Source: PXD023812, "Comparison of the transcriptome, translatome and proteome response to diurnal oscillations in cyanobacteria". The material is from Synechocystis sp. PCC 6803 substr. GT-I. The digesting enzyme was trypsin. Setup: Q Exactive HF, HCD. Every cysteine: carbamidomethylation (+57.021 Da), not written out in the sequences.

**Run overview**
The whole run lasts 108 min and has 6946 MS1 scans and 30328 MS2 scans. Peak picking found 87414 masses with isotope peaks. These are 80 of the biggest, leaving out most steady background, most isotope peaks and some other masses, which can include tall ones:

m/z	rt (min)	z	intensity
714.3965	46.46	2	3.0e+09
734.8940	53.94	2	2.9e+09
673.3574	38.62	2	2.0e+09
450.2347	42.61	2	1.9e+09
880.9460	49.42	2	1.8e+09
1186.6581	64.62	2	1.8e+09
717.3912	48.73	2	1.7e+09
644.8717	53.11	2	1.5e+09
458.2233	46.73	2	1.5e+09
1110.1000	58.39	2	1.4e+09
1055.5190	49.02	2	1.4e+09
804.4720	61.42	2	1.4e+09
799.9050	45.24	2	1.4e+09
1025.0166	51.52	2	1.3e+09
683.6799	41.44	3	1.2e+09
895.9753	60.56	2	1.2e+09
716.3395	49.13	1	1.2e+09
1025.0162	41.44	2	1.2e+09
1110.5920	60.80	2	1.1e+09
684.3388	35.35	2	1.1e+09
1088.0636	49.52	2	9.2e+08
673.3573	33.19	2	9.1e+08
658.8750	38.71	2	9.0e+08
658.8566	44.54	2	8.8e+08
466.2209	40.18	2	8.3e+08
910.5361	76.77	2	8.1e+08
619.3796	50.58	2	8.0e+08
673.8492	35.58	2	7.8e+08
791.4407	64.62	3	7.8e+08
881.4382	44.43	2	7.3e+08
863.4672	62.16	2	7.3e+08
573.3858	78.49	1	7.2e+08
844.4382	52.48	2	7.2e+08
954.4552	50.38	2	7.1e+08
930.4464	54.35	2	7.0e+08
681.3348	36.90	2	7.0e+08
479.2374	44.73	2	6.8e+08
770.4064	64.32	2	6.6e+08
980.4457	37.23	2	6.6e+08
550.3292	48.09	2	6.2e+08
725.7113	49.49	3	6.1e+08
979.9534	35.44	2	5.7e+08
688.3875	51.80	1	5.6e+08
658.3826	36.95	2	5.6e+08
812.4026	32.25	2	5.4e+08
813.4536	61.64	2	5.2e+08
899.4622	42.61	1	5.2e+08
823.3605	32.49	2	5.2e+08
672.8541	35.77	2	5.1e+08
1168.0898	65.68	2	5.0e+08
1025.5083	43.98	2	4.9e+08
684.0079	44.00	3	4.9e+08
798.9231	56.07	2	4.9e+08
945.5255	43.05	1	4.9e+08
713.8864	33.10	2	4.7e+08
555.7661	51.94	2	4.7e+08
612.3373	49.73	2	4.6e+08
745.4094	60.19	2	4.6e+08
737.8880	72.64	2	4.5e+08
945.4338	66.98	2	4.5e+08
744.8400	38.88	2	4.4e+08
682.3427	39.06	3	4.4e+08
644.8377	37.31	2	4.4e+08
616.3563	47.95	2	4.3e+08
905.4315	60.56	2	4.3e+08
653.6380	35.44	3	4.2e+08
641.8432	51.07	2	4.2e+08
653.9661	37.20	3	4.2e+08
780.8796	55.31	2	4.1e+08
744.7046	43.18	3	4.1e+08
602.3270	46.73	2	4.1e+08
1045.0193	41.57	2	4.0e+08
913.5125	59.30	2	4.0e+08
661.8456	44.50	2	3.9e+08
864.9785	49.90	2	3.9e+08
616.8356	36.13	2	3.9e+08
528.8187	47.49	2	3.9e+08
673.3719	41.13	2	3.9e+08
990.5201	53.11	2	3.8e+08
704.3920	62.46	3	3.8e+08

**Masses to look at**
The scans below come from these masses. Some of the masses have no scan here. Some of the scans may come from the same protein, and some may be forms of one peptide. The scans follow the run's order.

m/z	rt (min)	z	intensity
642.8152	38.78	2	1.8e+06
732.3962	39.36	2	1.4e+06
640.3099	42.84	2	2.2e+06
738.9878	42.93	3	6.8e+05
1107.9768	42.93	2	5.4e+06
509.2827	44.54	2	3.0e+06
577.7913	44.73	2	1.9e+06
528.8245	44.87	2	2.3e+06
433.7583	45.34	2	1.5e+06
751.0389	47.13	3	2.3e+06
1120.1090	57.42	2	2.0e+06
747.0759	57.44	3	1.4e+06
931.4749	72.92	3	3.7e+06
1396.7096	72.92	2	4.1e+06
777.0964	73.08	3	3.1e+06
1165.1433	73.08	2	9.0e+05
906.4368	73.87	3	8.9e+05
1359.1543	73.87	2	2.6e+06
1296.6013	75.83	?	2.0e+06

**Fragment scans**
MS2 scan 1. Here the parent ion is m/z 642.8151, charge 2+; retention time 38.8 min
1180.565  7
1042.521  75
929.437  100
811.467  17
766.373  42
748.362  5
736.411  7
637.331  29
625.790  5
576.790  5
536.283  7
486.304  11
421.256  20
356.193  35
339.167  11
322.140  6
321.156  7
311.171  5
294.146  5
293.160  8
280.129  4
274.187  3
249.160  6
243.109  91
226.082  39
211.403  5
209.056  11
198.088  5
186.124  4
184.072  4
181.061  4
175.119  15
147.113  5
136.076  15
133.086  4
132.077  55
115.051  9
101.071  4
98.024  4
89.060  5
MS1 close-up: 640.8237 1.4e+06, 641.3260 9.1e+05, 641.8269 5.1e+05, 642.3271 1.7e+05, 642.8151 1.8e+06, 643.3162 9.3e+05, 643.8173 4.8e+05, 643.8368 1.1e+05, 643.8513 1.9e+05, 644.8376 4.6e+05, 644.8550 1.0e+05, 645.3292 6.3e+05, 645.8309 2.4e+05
First choice: NQLYETDFVR
Confidence: 0.99
From: Slr0291 protein (slr0291, P74412)
Fragment ions: 929.437 = y7+ | 243.109 = b2+ | 1042.521 = y8+ | 766.373 = y6+ | 226.082 = b2-NH3+ | 356.193 = b3+ | 637.331 = y5+ | 421.256 = y3+ | 136.076 = imm. Y | 175.119 = y1+ | 339.167 = b3-NH3+ | 536.283 = y4+ | 748.362 = y6-H2O+ | 576.790 = y9-H2O++ | 101.071 = imm. Q | 274.187 = y2+

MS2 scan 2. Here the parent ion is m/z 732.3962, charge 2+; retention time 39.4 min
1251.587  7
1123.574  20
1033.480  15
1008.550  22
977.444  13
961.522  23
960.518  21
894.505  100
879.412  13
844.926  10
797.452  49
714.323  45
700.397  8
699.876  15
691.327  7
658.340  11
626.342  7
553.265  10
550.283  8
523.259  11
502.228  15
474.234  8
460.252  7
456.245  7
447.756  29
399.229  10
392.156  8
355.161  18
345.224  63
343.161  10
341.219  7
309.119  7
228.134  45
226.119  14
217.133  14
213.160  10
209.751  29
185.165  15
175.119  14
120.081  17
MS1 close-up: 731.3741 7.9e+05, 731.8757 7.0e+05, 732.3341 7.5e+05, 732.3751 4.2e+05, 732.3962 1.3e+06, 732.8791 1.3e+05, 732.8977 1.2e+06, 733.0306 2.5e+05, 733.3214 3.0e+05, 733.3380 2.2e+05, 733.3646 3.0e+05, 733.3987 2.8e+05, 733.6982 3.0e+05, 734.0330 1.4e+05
First choice: LNLDNPPPTVEVR
Confidence: 0.99
From: DNA ligase (ligA, P72588)
Fragment ions: 894.505 = y8+ | 797.452 = y7+ | 228.134 = b2+ | 447.756 = y8++ | 1008.550 = y9+ | 1123.574 = y10+ | 175.119 = y1+ | 553.265 = b5-NH3+ | 399.229 = y7++ | 343.161 = internal-NLD | 700.397 = y6+ | 456.245 = b4+ | 341.219 = b3+

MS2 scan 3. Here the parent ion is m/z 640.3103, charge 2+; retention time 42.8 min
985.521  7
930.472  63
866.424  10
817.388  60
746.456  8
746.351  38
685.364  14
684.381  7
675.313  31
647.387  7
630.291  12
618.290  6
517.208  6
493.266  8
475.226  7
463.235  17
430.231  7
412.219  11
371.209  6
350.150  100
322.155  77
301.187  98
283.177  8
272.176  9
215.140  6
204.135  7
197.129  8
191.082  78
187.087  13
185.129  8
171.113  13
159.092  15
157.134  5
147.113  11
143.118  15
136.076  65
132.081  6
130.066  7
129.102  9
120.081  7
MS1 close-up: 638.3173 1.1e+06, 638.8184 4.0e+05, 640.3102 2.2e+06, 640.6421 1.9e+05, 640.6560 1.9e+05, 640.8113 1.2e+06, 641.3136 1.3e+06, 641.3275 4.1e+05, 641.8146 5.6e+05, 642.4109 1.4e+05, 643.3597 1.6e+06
First choice: YWLAAGGMEPGK
Confidence: 0.99
From: Nitrate/nitrite binding protein NrtA (nrtA, P73452)
Fragment ions: 350.150 = b2+ | 301.187 = y3+ | 322.155 = a2+ | 136.076 = imm. Y | 930.472 = y10+ | 817.388 = y9+ | 746.351 = y8+ | 675.313 = y7+ | 463.235 = b3+ | 159.092 = imm. W | 412.219 = y4-H2O+ | 147.113 = y1+ | 129.102 = y1-H2O+ | 185.129 = internal-LA | 283.177 = y3-H2O+ | 430.231 = y4+ | 204.135 = y2+ | 371.209 = internal-WLA | 618.290 = y6+ | 157.134 = internal-LA-CO

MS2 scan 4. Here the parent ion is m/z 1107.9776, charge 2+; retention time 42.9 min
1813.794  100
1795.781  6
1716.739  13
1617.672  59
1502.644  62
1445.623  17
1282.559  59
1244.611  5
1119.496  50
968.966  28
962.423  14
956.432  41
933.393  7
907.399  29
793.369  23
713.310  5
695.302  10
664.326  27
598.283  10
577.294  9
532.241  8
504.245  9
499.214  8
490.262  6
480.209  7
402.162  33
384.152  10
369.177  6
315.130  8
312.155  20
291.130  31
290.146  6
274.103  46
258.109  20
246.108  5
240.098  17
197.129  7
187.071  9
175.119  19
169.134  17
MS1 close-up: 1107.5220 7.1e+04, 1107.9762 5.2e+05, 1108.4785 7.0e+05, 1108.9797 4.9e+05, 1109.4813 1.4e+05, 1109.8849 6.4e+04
First choice: SGEQPVDGYYYYESSSLDR
Confidence: 0.99
From: Slr0442 protein (slr0442, P74375)
Fragment ions: 1813.794 = y15+ | 1502.644 = y12+ | 1282.559 = y10+ | 1617.672 = y13+ | 1119.496 = y9+ | 274.103 = b3+ | 956.432 = y8+ | 402.162 = b4+ | 907.399 = y15++ | 664.326 = y6+ | 793.369 = y7+ | 312.155 = internal-PVD | 258.109 = internal-EQ | 175.119 = y1+ | 240.098 = internal-EQ-H2O | 169.134 = internal-PV-CO | 1445.623 = y11+ | 962.423 = y16-H2O++ | 1716.739 = y14+ | 384.152 = b4-H2O+ | 598.283 = b6+ | 695.302 = b7-H2O+ | 577.294 = y5+ | 187.071 = internal-GE | 315.130 = internal-GEQ | 532.241 = internal-PVDGY | 499.214 = b5+ | 197.129 = internal-PV | 933.393 = b9+ | 490.262 = y4+ | 1795.781 = y15-H2O+ | 369.177 = internal-PVDG | 290.146 = y2+ | 713.310 = b7+ | 246.108 = a3+

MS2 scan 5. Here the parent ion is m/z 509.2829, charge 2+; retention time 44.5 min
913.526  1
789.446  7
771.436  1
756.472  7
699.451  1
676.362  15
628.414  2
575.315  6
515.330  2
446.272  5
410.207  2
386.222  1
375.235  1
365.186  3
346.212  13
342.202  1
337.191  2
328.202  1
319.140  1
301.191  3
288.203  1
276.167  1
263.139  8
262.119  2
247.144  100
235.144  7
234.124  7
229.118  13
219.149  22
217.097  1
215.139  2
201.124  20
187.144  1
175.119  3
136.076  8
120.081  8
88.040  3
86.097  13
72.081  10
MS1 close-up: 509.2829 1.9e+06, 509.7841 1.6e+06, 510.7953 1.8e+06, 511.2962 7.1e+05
First choice: DLLTEAVTR
Confidence: 0.99
From: Arginine--tRNA ligase (argS, Q55486)
Fragment ions: 201.124 = a2+ | 676.362 = y6+ | 229.118 = b2+ | 86.097 = imm. L/I | 72.081 = imm. V | 789.446 = y7+ | 575.315 = y5+ | 446.272 = y4+ | 88.040 = a1+ | 175.119 = y1+ | 375.235 = y3+ | 342.202 = b3+ | 386.222 = y7-H2O++ | 276.167 = y2+ | 771.436 = y7-H2O+

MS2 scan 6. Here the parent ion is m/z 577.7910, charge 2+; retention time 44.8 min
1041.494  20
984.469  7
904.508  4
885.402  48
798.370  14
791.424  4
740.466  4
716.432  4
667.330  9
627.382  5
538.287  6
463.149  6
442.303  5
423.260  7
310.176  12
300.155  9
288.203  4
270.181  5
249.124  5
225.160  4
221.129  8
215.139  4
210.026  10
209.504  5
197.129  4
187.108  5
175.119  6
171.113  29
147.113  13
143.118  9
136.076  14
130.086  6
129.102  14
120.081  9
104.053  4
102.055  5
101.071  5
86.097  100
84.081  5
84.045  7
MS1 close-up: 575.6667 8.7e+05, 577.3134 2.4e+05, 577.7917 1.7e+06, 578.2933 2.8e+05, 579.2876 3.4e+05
First choice: LGVSMEDLYK
Confidence: 0.99
From: Slr1063 protein (slr1063, P72899)
Fragment ions: 86.097 = imm. L/I | 885.402 = y7+ | 171.113 = b2+ | 1041.494 = y9+ | 136.076 = imm. Y | 798.370 = y6+ | 129.102 = y1-H2O+ | 147.113 = y1+ | 310.176 = y2+ | 667.330 = y5+ | 143.118 = a2+ | 423.260 = y3+ | 984.469 = y8+ | 84.045 = imm. E-H2O | 463.149 = internal-SMED | 538.287 = y4+ | 130.086 = y1-NH3+ | 84.081 = imm. K-NH3 | 187.108 = internal-VS | 102.055 = imm. E | 270.181 = b3+ | 104.053 = imm. M

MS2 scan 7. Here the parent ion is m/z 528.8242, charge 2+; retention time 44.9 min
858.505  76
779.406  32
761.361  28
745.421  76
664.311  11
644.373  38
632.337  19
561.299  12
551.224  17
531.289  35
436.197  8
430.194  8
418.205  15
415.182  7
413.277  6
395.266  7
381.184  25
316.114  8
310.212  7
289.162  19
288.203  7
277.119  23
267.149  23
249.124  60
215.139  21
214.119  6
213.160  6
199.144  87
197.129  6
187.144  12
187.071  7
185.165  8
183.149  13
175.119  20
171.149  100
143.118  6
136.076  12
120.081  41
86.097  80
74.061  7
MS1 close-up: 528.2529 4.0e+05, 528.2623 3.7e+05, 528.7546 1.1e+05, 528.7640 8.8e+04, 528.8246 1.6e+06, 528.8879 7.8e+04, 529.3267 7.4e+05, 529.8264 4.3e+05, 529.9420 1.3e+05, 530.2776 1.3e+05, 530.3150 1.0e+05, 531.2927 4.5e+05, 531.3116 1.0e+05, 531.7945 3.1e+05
First choice: VVITLLENR
Confidence: 0.99
From: DNA ligase (ligA, P72588)
Fragment ions: 171.149 = a2+ | 199.144 = b2+ | 86.097 = imm. L/I | 745.421 = y6+ | 858.505 = y7+ | 644.373 = y5+ | 531.289 = y4+ | 215.139 = internal-IT | 175.119 = y1+ | 289.162 = y2+ | 418.205 = y3+ | 187.144 = internal-IT-CO | 185.165 = internal-VI-CO | 395.266 = b4-H2O+ | 74.061 = imm. T | 197.129 = internal-IT-H2O | 213.160 = internal-VI | 413.277 = b4+
Likely co-fragmented peptide: FFPLDTCR (2+), giving 436.197 = y3+ | 551.224 = y4+ | 664.311 = y5+ | 761.361 = y6+

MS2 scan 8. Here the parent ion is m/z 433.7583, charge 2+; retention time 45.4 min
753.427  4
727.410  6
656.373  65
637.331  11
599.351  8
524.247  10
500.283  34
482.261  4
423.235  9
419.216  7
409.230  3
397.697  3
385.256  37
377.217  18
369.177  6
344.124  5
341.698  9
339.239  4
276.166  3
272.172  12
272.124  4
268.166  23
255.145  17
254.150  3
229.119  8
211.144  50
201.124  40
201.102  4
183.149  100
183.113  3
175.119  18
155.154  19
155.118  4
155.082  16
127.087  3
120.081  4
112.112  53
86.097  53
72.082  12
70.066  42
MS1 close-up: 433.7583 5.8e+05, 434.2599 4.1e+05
First choice: [+26.0157]-IAGVDLPR
Confidence: 0.80
From: Small ribosomal subunit protein uS13 (rpsM, P73299), if the peptide is right
Fragment ions: 183.149 = a2+ | 656.373 = y6+ | 86.097 = imm. L/I | 112.112 = a1+ | 211.144 = b2+ | 70.066 = imm. P | 201.124 = internal-DL-CO | 385.256 = y3+ | 500.283 = y4+ | 268.166 = b3+ | 175.119 = y1+ | 255.145 = y2-NH3+ | 272.172 = y2+ | 72.082 = imm. V | 599.351 = y5+ | 229.119 = internal-DL | 727.410 = y7+ | 272.124 = internal-GVD | 482.261 = b5+

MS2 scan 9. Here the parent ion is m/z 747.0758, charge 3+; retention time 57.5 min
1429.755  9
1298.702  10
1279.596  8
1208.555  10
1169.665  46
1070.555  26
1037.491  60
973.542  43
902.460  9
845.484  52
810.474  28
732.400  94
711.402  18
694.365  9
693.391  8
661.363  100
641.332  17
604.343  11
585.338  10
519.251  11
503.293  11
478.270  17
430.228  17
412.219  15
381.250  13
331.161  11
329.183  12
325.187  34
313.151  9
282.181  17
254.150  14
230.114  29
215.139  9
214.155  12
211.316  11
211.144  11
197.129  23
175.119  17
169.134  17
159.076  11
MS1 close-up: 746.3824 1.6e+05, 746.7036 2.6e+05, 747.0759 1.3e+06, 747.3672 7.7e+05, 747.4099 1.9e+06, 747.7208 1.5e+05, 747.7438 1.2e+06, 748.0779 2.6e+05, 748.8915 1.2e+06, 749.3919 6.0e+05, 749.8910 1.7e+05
First choice: TGAVTPLAVMEPVQLAGTTVQR
Confidence: 0.99
From: DNA ligase (ligA, P72588)
Fragment ions: 661.363 = y6+ | 732.400 = y7+ | 845.484 = y8+ | 1169.665 = y11+ | 973.542 = y9+ | 325.187 = internal-PVQ | 230.114 = b3+ | 810.474 = b9+ | 1070.555 = b11+ | 197.129 = internal-PV | 711.402 = b8+ | 282.181 = internal-PLA | 430.228 = b5+ | 169.134 = internal-PV-CO | 478.270 = y9-H2O++ | 641.332 = internal-PLAVME | 175.119 = y1+ | 412.219 = b5-H2O+ | 381.250 = internal-PLAV | 329.183 = b4+ | 503.293 = y4+ | 211.144 = internal-PL | 604.343 = y5+ | 159.076 = b2+ | 331.161 = internal-AGTT | 1298.702 = y12+ | 585.338 = y11++ | 1429.755 = y13+ | 693.391 = b8-H2O+

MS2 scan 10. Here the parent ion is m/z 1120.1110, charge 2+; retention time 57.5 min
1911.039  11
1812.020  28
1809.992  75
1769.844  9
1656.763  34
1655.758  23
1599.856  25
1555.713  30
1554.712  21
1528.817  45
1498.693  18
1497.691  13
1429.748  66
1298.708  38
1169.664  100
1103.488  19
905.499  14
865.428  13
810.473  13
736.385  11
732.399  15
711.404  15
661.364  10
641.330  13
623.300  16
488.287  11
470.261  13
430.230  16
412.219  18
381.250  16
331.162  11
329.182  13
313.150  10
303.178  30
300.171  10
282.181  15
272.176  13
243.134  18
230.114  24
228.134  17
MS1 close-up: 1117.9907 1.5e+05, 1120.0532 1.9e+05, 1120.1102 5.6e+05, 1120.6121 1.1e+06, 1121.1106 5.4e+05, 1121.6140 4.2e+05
Same neutral mass as scan 9, in a different charge state and at about the same time. The peaks in common include that scan's b5+, b8+, b9+, y6+, y7+, y11+, y12+ and y13+.
First choice: TGAVTPLAVMEPVQLAGTTVQR
Confidence: 0.99
From: DNA ligase (ligA, P72588)
Fragment ions: 1169.664 = y11+ | 1809.992 = y17+ | 1429.748 = y13+ | 1528.817 = y14+ | 1298.708 = y12+ | 303.178 = y2+ | 1599.856 = y15+ | 230.114 = b3+ | 412.219 = b5-H2O+ | 228.134 = internal-VQ | 430.230 = b5+ | 381.250 = internal-PLAV | 711.404 = b8+ | 282.181 = internal-PLA | 732.399 = y7+ | 905.499 = y17++ | 641.330 = internal-PLAVME | 810.473 = b9+ | 329.182 = b4+ | 1911.039 = y18+ | 331.162 = internal-AGTT | 661.364 = y6+

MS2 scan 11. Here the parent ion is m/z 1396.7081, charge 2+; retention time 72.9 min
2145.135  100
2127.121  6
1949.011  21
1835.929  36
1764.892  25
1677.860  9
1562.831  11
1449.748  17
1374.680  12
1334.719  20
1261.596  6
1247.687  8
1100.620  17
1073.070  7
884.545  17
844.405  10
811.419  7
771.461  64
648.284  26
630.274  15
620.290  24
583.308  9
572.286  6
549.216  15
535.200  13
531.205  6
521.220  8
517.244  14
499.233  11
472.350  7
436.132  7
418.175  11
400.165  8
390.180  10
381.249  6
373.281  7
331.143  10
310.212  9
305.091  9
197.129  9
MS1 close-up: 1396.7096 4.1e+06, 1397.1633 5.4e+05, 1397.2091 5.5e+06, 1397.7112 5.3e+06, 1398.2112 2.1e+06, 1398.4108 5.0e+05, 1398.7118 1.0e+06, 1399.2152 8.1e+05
First choice: VMSCGIPVIASDIDSFSELPSDVLLK
Confidence: 0.99
From: Slr1063 protein (slr1063, P72899)
Fragment ions: 2145.135 = y20+ | 771.461 = y7+ | 1835.929 = y17+ | 648.284 = b6+ | 1764.892 = y16+ | 620.290 = a6+ | 1949.011 = y18+ | 1334.719 = y12+ | 884.545 = y8+ | 1449.748 = y13+ | 1100.620 = y10+ | 630.274 = b6-H2O+ | 535.200 = b5+ | 418.175 = internal-SCGI | 1562.831 = y14+ | 331.143 = internal-CGI | 844.405 = b8+ | 305.091 = internal-SCG | 583.308 = internal-PVIASD | 310.212 = internal-IPV | 1677.860 = y15+ | 197.129 = internal-PV | 1247.687 = y11+ | 472.350 = y4+ | 1073.070 = y20++ | 436.132 = internal-MSCG | 373.281 = y3+ | 2127.121 = y20-H2O+ | 381.249 = internal-PVIA

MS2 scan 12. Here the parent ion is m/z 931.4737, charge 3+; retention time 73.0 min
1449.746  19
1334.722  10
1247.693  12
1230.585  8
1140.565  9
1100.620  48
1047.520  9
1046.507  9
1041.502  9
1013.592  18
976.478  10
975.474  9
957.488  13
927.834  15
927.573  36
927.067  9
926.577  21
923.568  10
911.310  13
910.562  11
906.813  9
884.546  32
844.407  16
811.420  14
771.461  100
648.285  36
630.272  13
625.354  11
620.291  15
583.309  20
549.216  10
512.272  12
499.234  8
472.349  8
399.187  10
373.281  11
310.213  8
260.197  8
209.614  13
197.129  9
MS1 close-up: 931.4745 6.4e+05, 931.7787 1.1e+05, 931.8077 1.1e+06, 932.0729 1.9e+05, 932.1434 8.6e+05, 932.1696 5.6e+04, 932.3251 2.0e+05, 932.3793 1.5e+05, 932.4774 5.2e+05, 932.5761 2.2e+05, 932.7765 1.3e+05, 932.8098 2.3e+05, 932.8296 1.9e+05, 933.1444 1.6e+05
The same neutral mass as scan 11, in a different charge state and at about the same time. Recurring here: that scan's y3+, y4+, y7+, y8+, y10+, y11+, y12+ and y13+.
First choice: VMSCGIPVIASDIDSFSELPSDVLLK
Confidence: 0.99
From: Slr1063 protein (slr1063, P72899)
Fragment ions: 771.461 = y7+ | 1100.620 = y10+ | 648.285 = b6+ | 884.546 = y8+ | 583.309 = internal-PVIASD | 1449.746 = y13+ | 1013.592 = y9+ | 844.407 = b8+ | 620.291 = a6+ | 630.272 = b6-H2O+ | 957.488 = b9+ | 512.272 = internal-PSDVL | 1247.693 = y11+ | 373.281 = y3+ | 625.354 = internal-PSDVLL | 1334.722 = y12+ | 399.187 = internal-PSDV | 197.129 = internal-PV | 472.349 = y4+ | 1230.585 = b12+ | 310.213 = internal-IPV | 260.197 = y2+

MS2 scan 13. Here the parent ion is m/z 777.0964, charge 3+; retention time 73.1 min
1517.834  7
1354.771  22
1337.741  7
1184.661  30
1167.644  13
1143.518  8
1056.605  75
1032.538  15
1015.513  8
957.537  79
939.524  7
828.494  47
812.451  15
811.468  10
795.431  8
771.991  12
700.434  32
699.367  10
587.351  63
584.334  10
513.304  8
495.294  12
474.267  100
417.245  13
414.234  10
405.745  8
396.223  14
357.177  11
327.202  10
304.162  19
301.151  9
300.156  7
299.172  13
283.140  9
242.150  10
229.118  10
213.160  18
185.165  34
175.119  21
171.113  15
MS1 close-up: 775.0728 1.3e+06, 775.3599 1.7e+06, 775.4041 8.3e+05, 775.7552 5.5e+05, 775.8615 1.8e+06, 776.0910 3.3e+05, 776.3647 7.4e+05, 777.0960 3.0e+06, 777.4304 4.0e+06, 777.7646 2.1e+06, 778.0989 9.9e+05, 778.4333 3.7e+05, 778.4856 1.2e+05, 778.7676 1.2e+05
First choice: LVNSVADLYGLQVEQLLGLER
Confidence: 0.99
From: DNA ligase (ligA, P72588)
Fragment ions: 474.267 = y4+ | 957.537 = y8+ | 1056.605 = y9+ | 587.351 = y5+ | 828.494 = y7+ | 185.165 = a2+ | 700.434 = y6+ | 1184.661 = y10+ | 1354.771 = y12+ | 175.119 = y1+ | 304.162 = y2+ | 213.160 = b2+ | 1032.538 = b10+ | 812.451 = b8+ | 171.113 = internal-VA | 396.223 = b4-H2O+ | 299.172 = internal-GLQ | 1167.644 = y10-NH3+ | 417.245 = y3+ | 495.294 = b5-H2O+ | 357.177 = internal-QVE | 811.468 = y7-NH3+ | 242.150 = internal-LQ | 414.234 = b4+ | 699.367 = b7+ | 229.118 = internal-DL | 327.202 = b3+ | 283.140 = internal-VNS-H2O | 301.151 = internal-VNS | 513.304 = b5+ | 1015.513 = b10-NH3+ | 795.431 = b8-NH3+ | 405.745 = y7-H2O++ | 939.524 = y8-H2O+ | 1337.741 = y12-NH3+ | 1517.834 = y13+ | 300.156 = internal-ADL

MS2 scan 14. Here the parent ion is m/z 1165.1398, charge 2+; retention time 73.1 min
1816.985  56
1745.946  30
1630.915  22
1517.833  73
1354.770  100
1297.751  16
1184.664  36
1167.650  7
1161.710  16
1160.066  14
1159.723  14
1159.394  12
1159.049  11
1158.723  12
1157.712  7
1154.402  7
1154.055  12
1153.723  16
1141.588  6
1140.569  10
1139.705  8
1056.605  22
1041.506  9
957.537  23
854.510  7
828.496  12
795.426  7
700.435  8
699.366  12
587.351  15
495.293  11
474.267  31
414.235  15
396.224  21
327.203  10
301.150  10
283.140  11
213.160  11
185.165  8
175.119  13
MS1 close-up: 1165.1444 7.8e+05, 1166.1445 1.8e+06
Same neutral mass as scan 13, in a different charge state and at about the same time. The peaks in common include scan 13's y5+, y6+, y7+, y8+, y9+, y10+, y12+ and y13+.
First choice: LVNSVADLYGLQVEQLLGLER
Confidence: 0.99
From: DNA ligase (ligA, P72588)
Fragment ions: 1354.770 = y12+ | 1517.833 = y13+ | 1816.985 = y16+ | 1184.664 = y10+ | 474.267 = y4+ | 1745.946 = y15+ | 957.537 = y8+ | 1056.605 = y9+ | 1630.915 = y14+ | 396.224 = b4-H2O+ | 1297.751 = y11+ | 414.235 = b4+ | 587.351 = y5+ | 175.119 = y1+ | 699.366 = b7+ | 828.496 = y7+ | 495.293 = b5-H2O+ | 213.160 = b2+ | 283.140 = internal-VNS-H2O | 301.150 = internal-VNS | 327.203 = b3+ | 700.435 = y6+ | 185.165 = a2+ | 795.426 = b8-NH3+

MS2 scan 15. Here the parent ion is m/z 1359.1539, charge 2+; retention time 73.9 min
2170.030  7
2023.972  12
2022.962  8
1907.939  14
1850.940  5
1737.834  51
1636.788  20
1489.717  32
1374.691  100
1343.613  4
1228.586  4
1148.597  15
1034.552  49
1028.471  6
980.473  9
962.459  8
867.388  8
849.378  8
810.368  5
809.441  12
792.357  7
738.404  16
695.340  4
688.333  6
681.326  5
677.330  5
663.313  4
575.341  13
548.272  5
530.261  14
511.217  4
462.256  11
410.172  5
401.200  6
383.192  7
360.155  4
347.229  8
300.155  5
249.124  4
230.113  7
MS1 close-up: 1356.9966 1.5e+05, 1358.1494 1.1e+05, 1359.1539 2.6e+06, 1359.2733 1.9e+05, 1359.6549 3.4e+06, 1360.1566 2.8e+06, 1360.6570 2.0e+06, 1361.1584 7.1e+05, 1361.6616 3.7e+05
First choice: GIETFFDGITFDPENPQAYLDSLK
Confidence: 0.99
From: Nitrate/nitrite binding protein NrtA (nrtA, P73452)
Fragment ions: 1374.691 = y12+ | 1737.834 = y15+ | 1034.552 = y9+ | 1489.717 = y13+ | 1636.788 = y14+ | 738.404 = y6+ | 1148.597 = y10+ | 530.261 = b5-H2O+ | 1907.939 = y17+ | 575.341 = y5+ | 809.441 = y7+ | 2023.972 = y18+ 13C | 462.256 = y4+ | 980.473 = b9+ | 2022.962 = y18+ | 347.229 = y3+ | 962.459 = b9-H2O+ | 849.378 = b8-H2O+ | 867.388 = b8+ | 2170.030 = y19+ | 383.192 = b4-H2O+ | 792.357 = b7-H2O+ | 688.333 = internal-PQAYLD | 401.200 = b4+ | 810.368 = b7+ | 677.330 = b6-H2O+ | 410.172 = internal-FFD | 300.155 = b3+ | 548.272 = b5+ | 360.155 = internal-FDP | 1343.613 = b12+ | 1228.586 = b11+ | 249.124 = internal-TF | 511.217 = internal-TFFD | 695.340 = b6+

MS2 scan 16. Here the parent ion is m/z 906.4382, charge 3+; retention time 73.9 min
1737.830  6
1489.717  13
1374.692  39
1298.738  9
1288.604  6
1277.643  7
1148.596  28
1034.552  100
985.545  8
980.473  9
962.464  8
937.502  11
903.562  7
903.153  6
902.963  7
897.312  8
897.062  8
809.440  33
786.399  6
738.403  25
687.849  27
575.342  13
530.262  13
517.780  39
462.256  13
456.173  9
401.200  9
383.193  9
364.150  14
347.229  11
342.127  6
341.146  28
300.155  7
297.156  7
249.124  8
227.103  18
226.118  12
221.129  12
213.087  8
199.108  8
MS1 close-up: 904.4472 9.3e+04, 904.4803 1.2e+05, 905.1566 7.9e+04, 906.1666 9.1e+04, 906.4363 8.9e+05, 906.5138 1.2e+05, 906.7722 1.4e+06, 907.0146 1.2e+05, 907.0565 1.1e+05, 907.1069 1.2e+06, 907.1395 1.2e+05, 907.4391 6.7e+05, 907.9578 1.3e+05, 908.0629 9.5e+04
The same neutral mass as scan 15, in a different charge state and at about the same time. Recurring here: scan 15's y5+, y6+, y7+, y9+, y10+, y12+, y13+ and y15+.
First choice: GIETFFDGITFDPENPQAYLDSLK
Confidence: 0.99
From: Nitrate/nitrite binding protein NrtA (nrtA, P73452)
Fragment ions: 1034.552 = y9+ | 1374.692 = y12+ | 517.780 = y9++ | 809.440 = y7+ | 341.146 = internal-PEN | 1148.596 = y10+ | 687.849 = y12++ | 738.403 = y6+ | 227.103 = internal-PE | 364.150 = internal-TFD | 530.262 = b5-H2O+ | 462.256 = y4+ | 1489.717 = y13+ | 575.342 = y5+ | 226.118 = internal-PQ | 221.129 = internal-TF-CO | 347.229 = y3+ | 937.502 = y8+ | 401.200 = b4+ | 456.173 = internal-DPEN | 980.473 = b9+ | 383.193 = b4-H2O+ | 199.108 = internal-PE-CO | 249.124 = internal-TF | 962.464 = b9-H2O+ | 213.087 = internal-DP | 300.155 = b3+ | 1277.643 = y11+ | 297.156 = internal-PQA | 1737.830 = y15+ | 342.127 = internal-DPE

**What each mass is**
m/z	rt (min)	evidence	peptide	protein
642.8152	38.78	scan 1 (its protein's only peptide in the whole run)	NQLYETDFVR	Slr0291 protein (P74412) (rests on one peptide)
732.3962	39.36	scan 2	LNLDNPPPTVEVR	ligA
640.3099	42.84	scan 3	YWLAAGGMEPGK	nrtA
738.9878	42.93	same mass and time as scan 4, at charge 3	SGEQPVDGYYYYESSSLDR	Slr0442 protein (P74375)
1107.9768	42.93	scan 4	SGEQPVDGYYYYESSSLDR	Slr0442 protein (P74375)
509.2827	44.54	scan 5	DLLTEAVTR	argS
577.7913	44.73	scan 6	LGVSMEDLYK	Slr1063 protein (P72899)
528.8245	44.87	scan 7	VVITLLENR	ligA
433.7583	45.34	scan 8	[+26.0157]-IAGVDLPR (uncertain)	rpsM, if the peptide is right
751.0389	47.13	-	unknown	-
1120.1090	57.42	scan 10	TGAVTPLAVMEPVQLAGTTVQR	ligA
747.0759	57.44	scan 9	TGAVTPLAVMEPVQLAGTTVQR	ligA
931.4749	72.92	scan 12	VMSCGIPVIASDIDSFSELPSDVLLK	Slr1063 protein (P72899)
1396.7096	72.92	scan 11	VMSCGIPVIASDIDSFSELPSDVLLK	Slr1063 protein (P72899)
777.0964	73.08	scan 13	LVNSVADLYGLQVEQLLGLER	ligA
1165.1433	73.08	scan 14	LVNSVADLYGLQVEQLLGLER	ligA
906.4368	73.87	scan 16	GIETFFDGITFDPENPQAYLDSLK	nrtA
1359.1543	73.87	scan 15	GIETFFDGITFDPENPQAYLDSLK	nrtA
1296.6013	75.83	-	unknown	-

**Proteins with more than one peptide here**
- Scans 2, 7, 9, 10, 13 and 14: 4 peptides of DNA ligase (ligA, P72588). These scans cover residues 158-170, 333-354 and 456-485 of its 669 residues.
- Scans 3, 15 and 16: 2 peptides of Nitrate/nitrite binding protein NrtA (nrtA, P73452). These scans cover residues 202-213 and 417-440 of its 446 residues.
- Scans 6, 11 and 12: 2 peptides of Slr1063 protein (slr1063, P72899). These scans cover residues 574-583 and 609-634 of its 689 residues.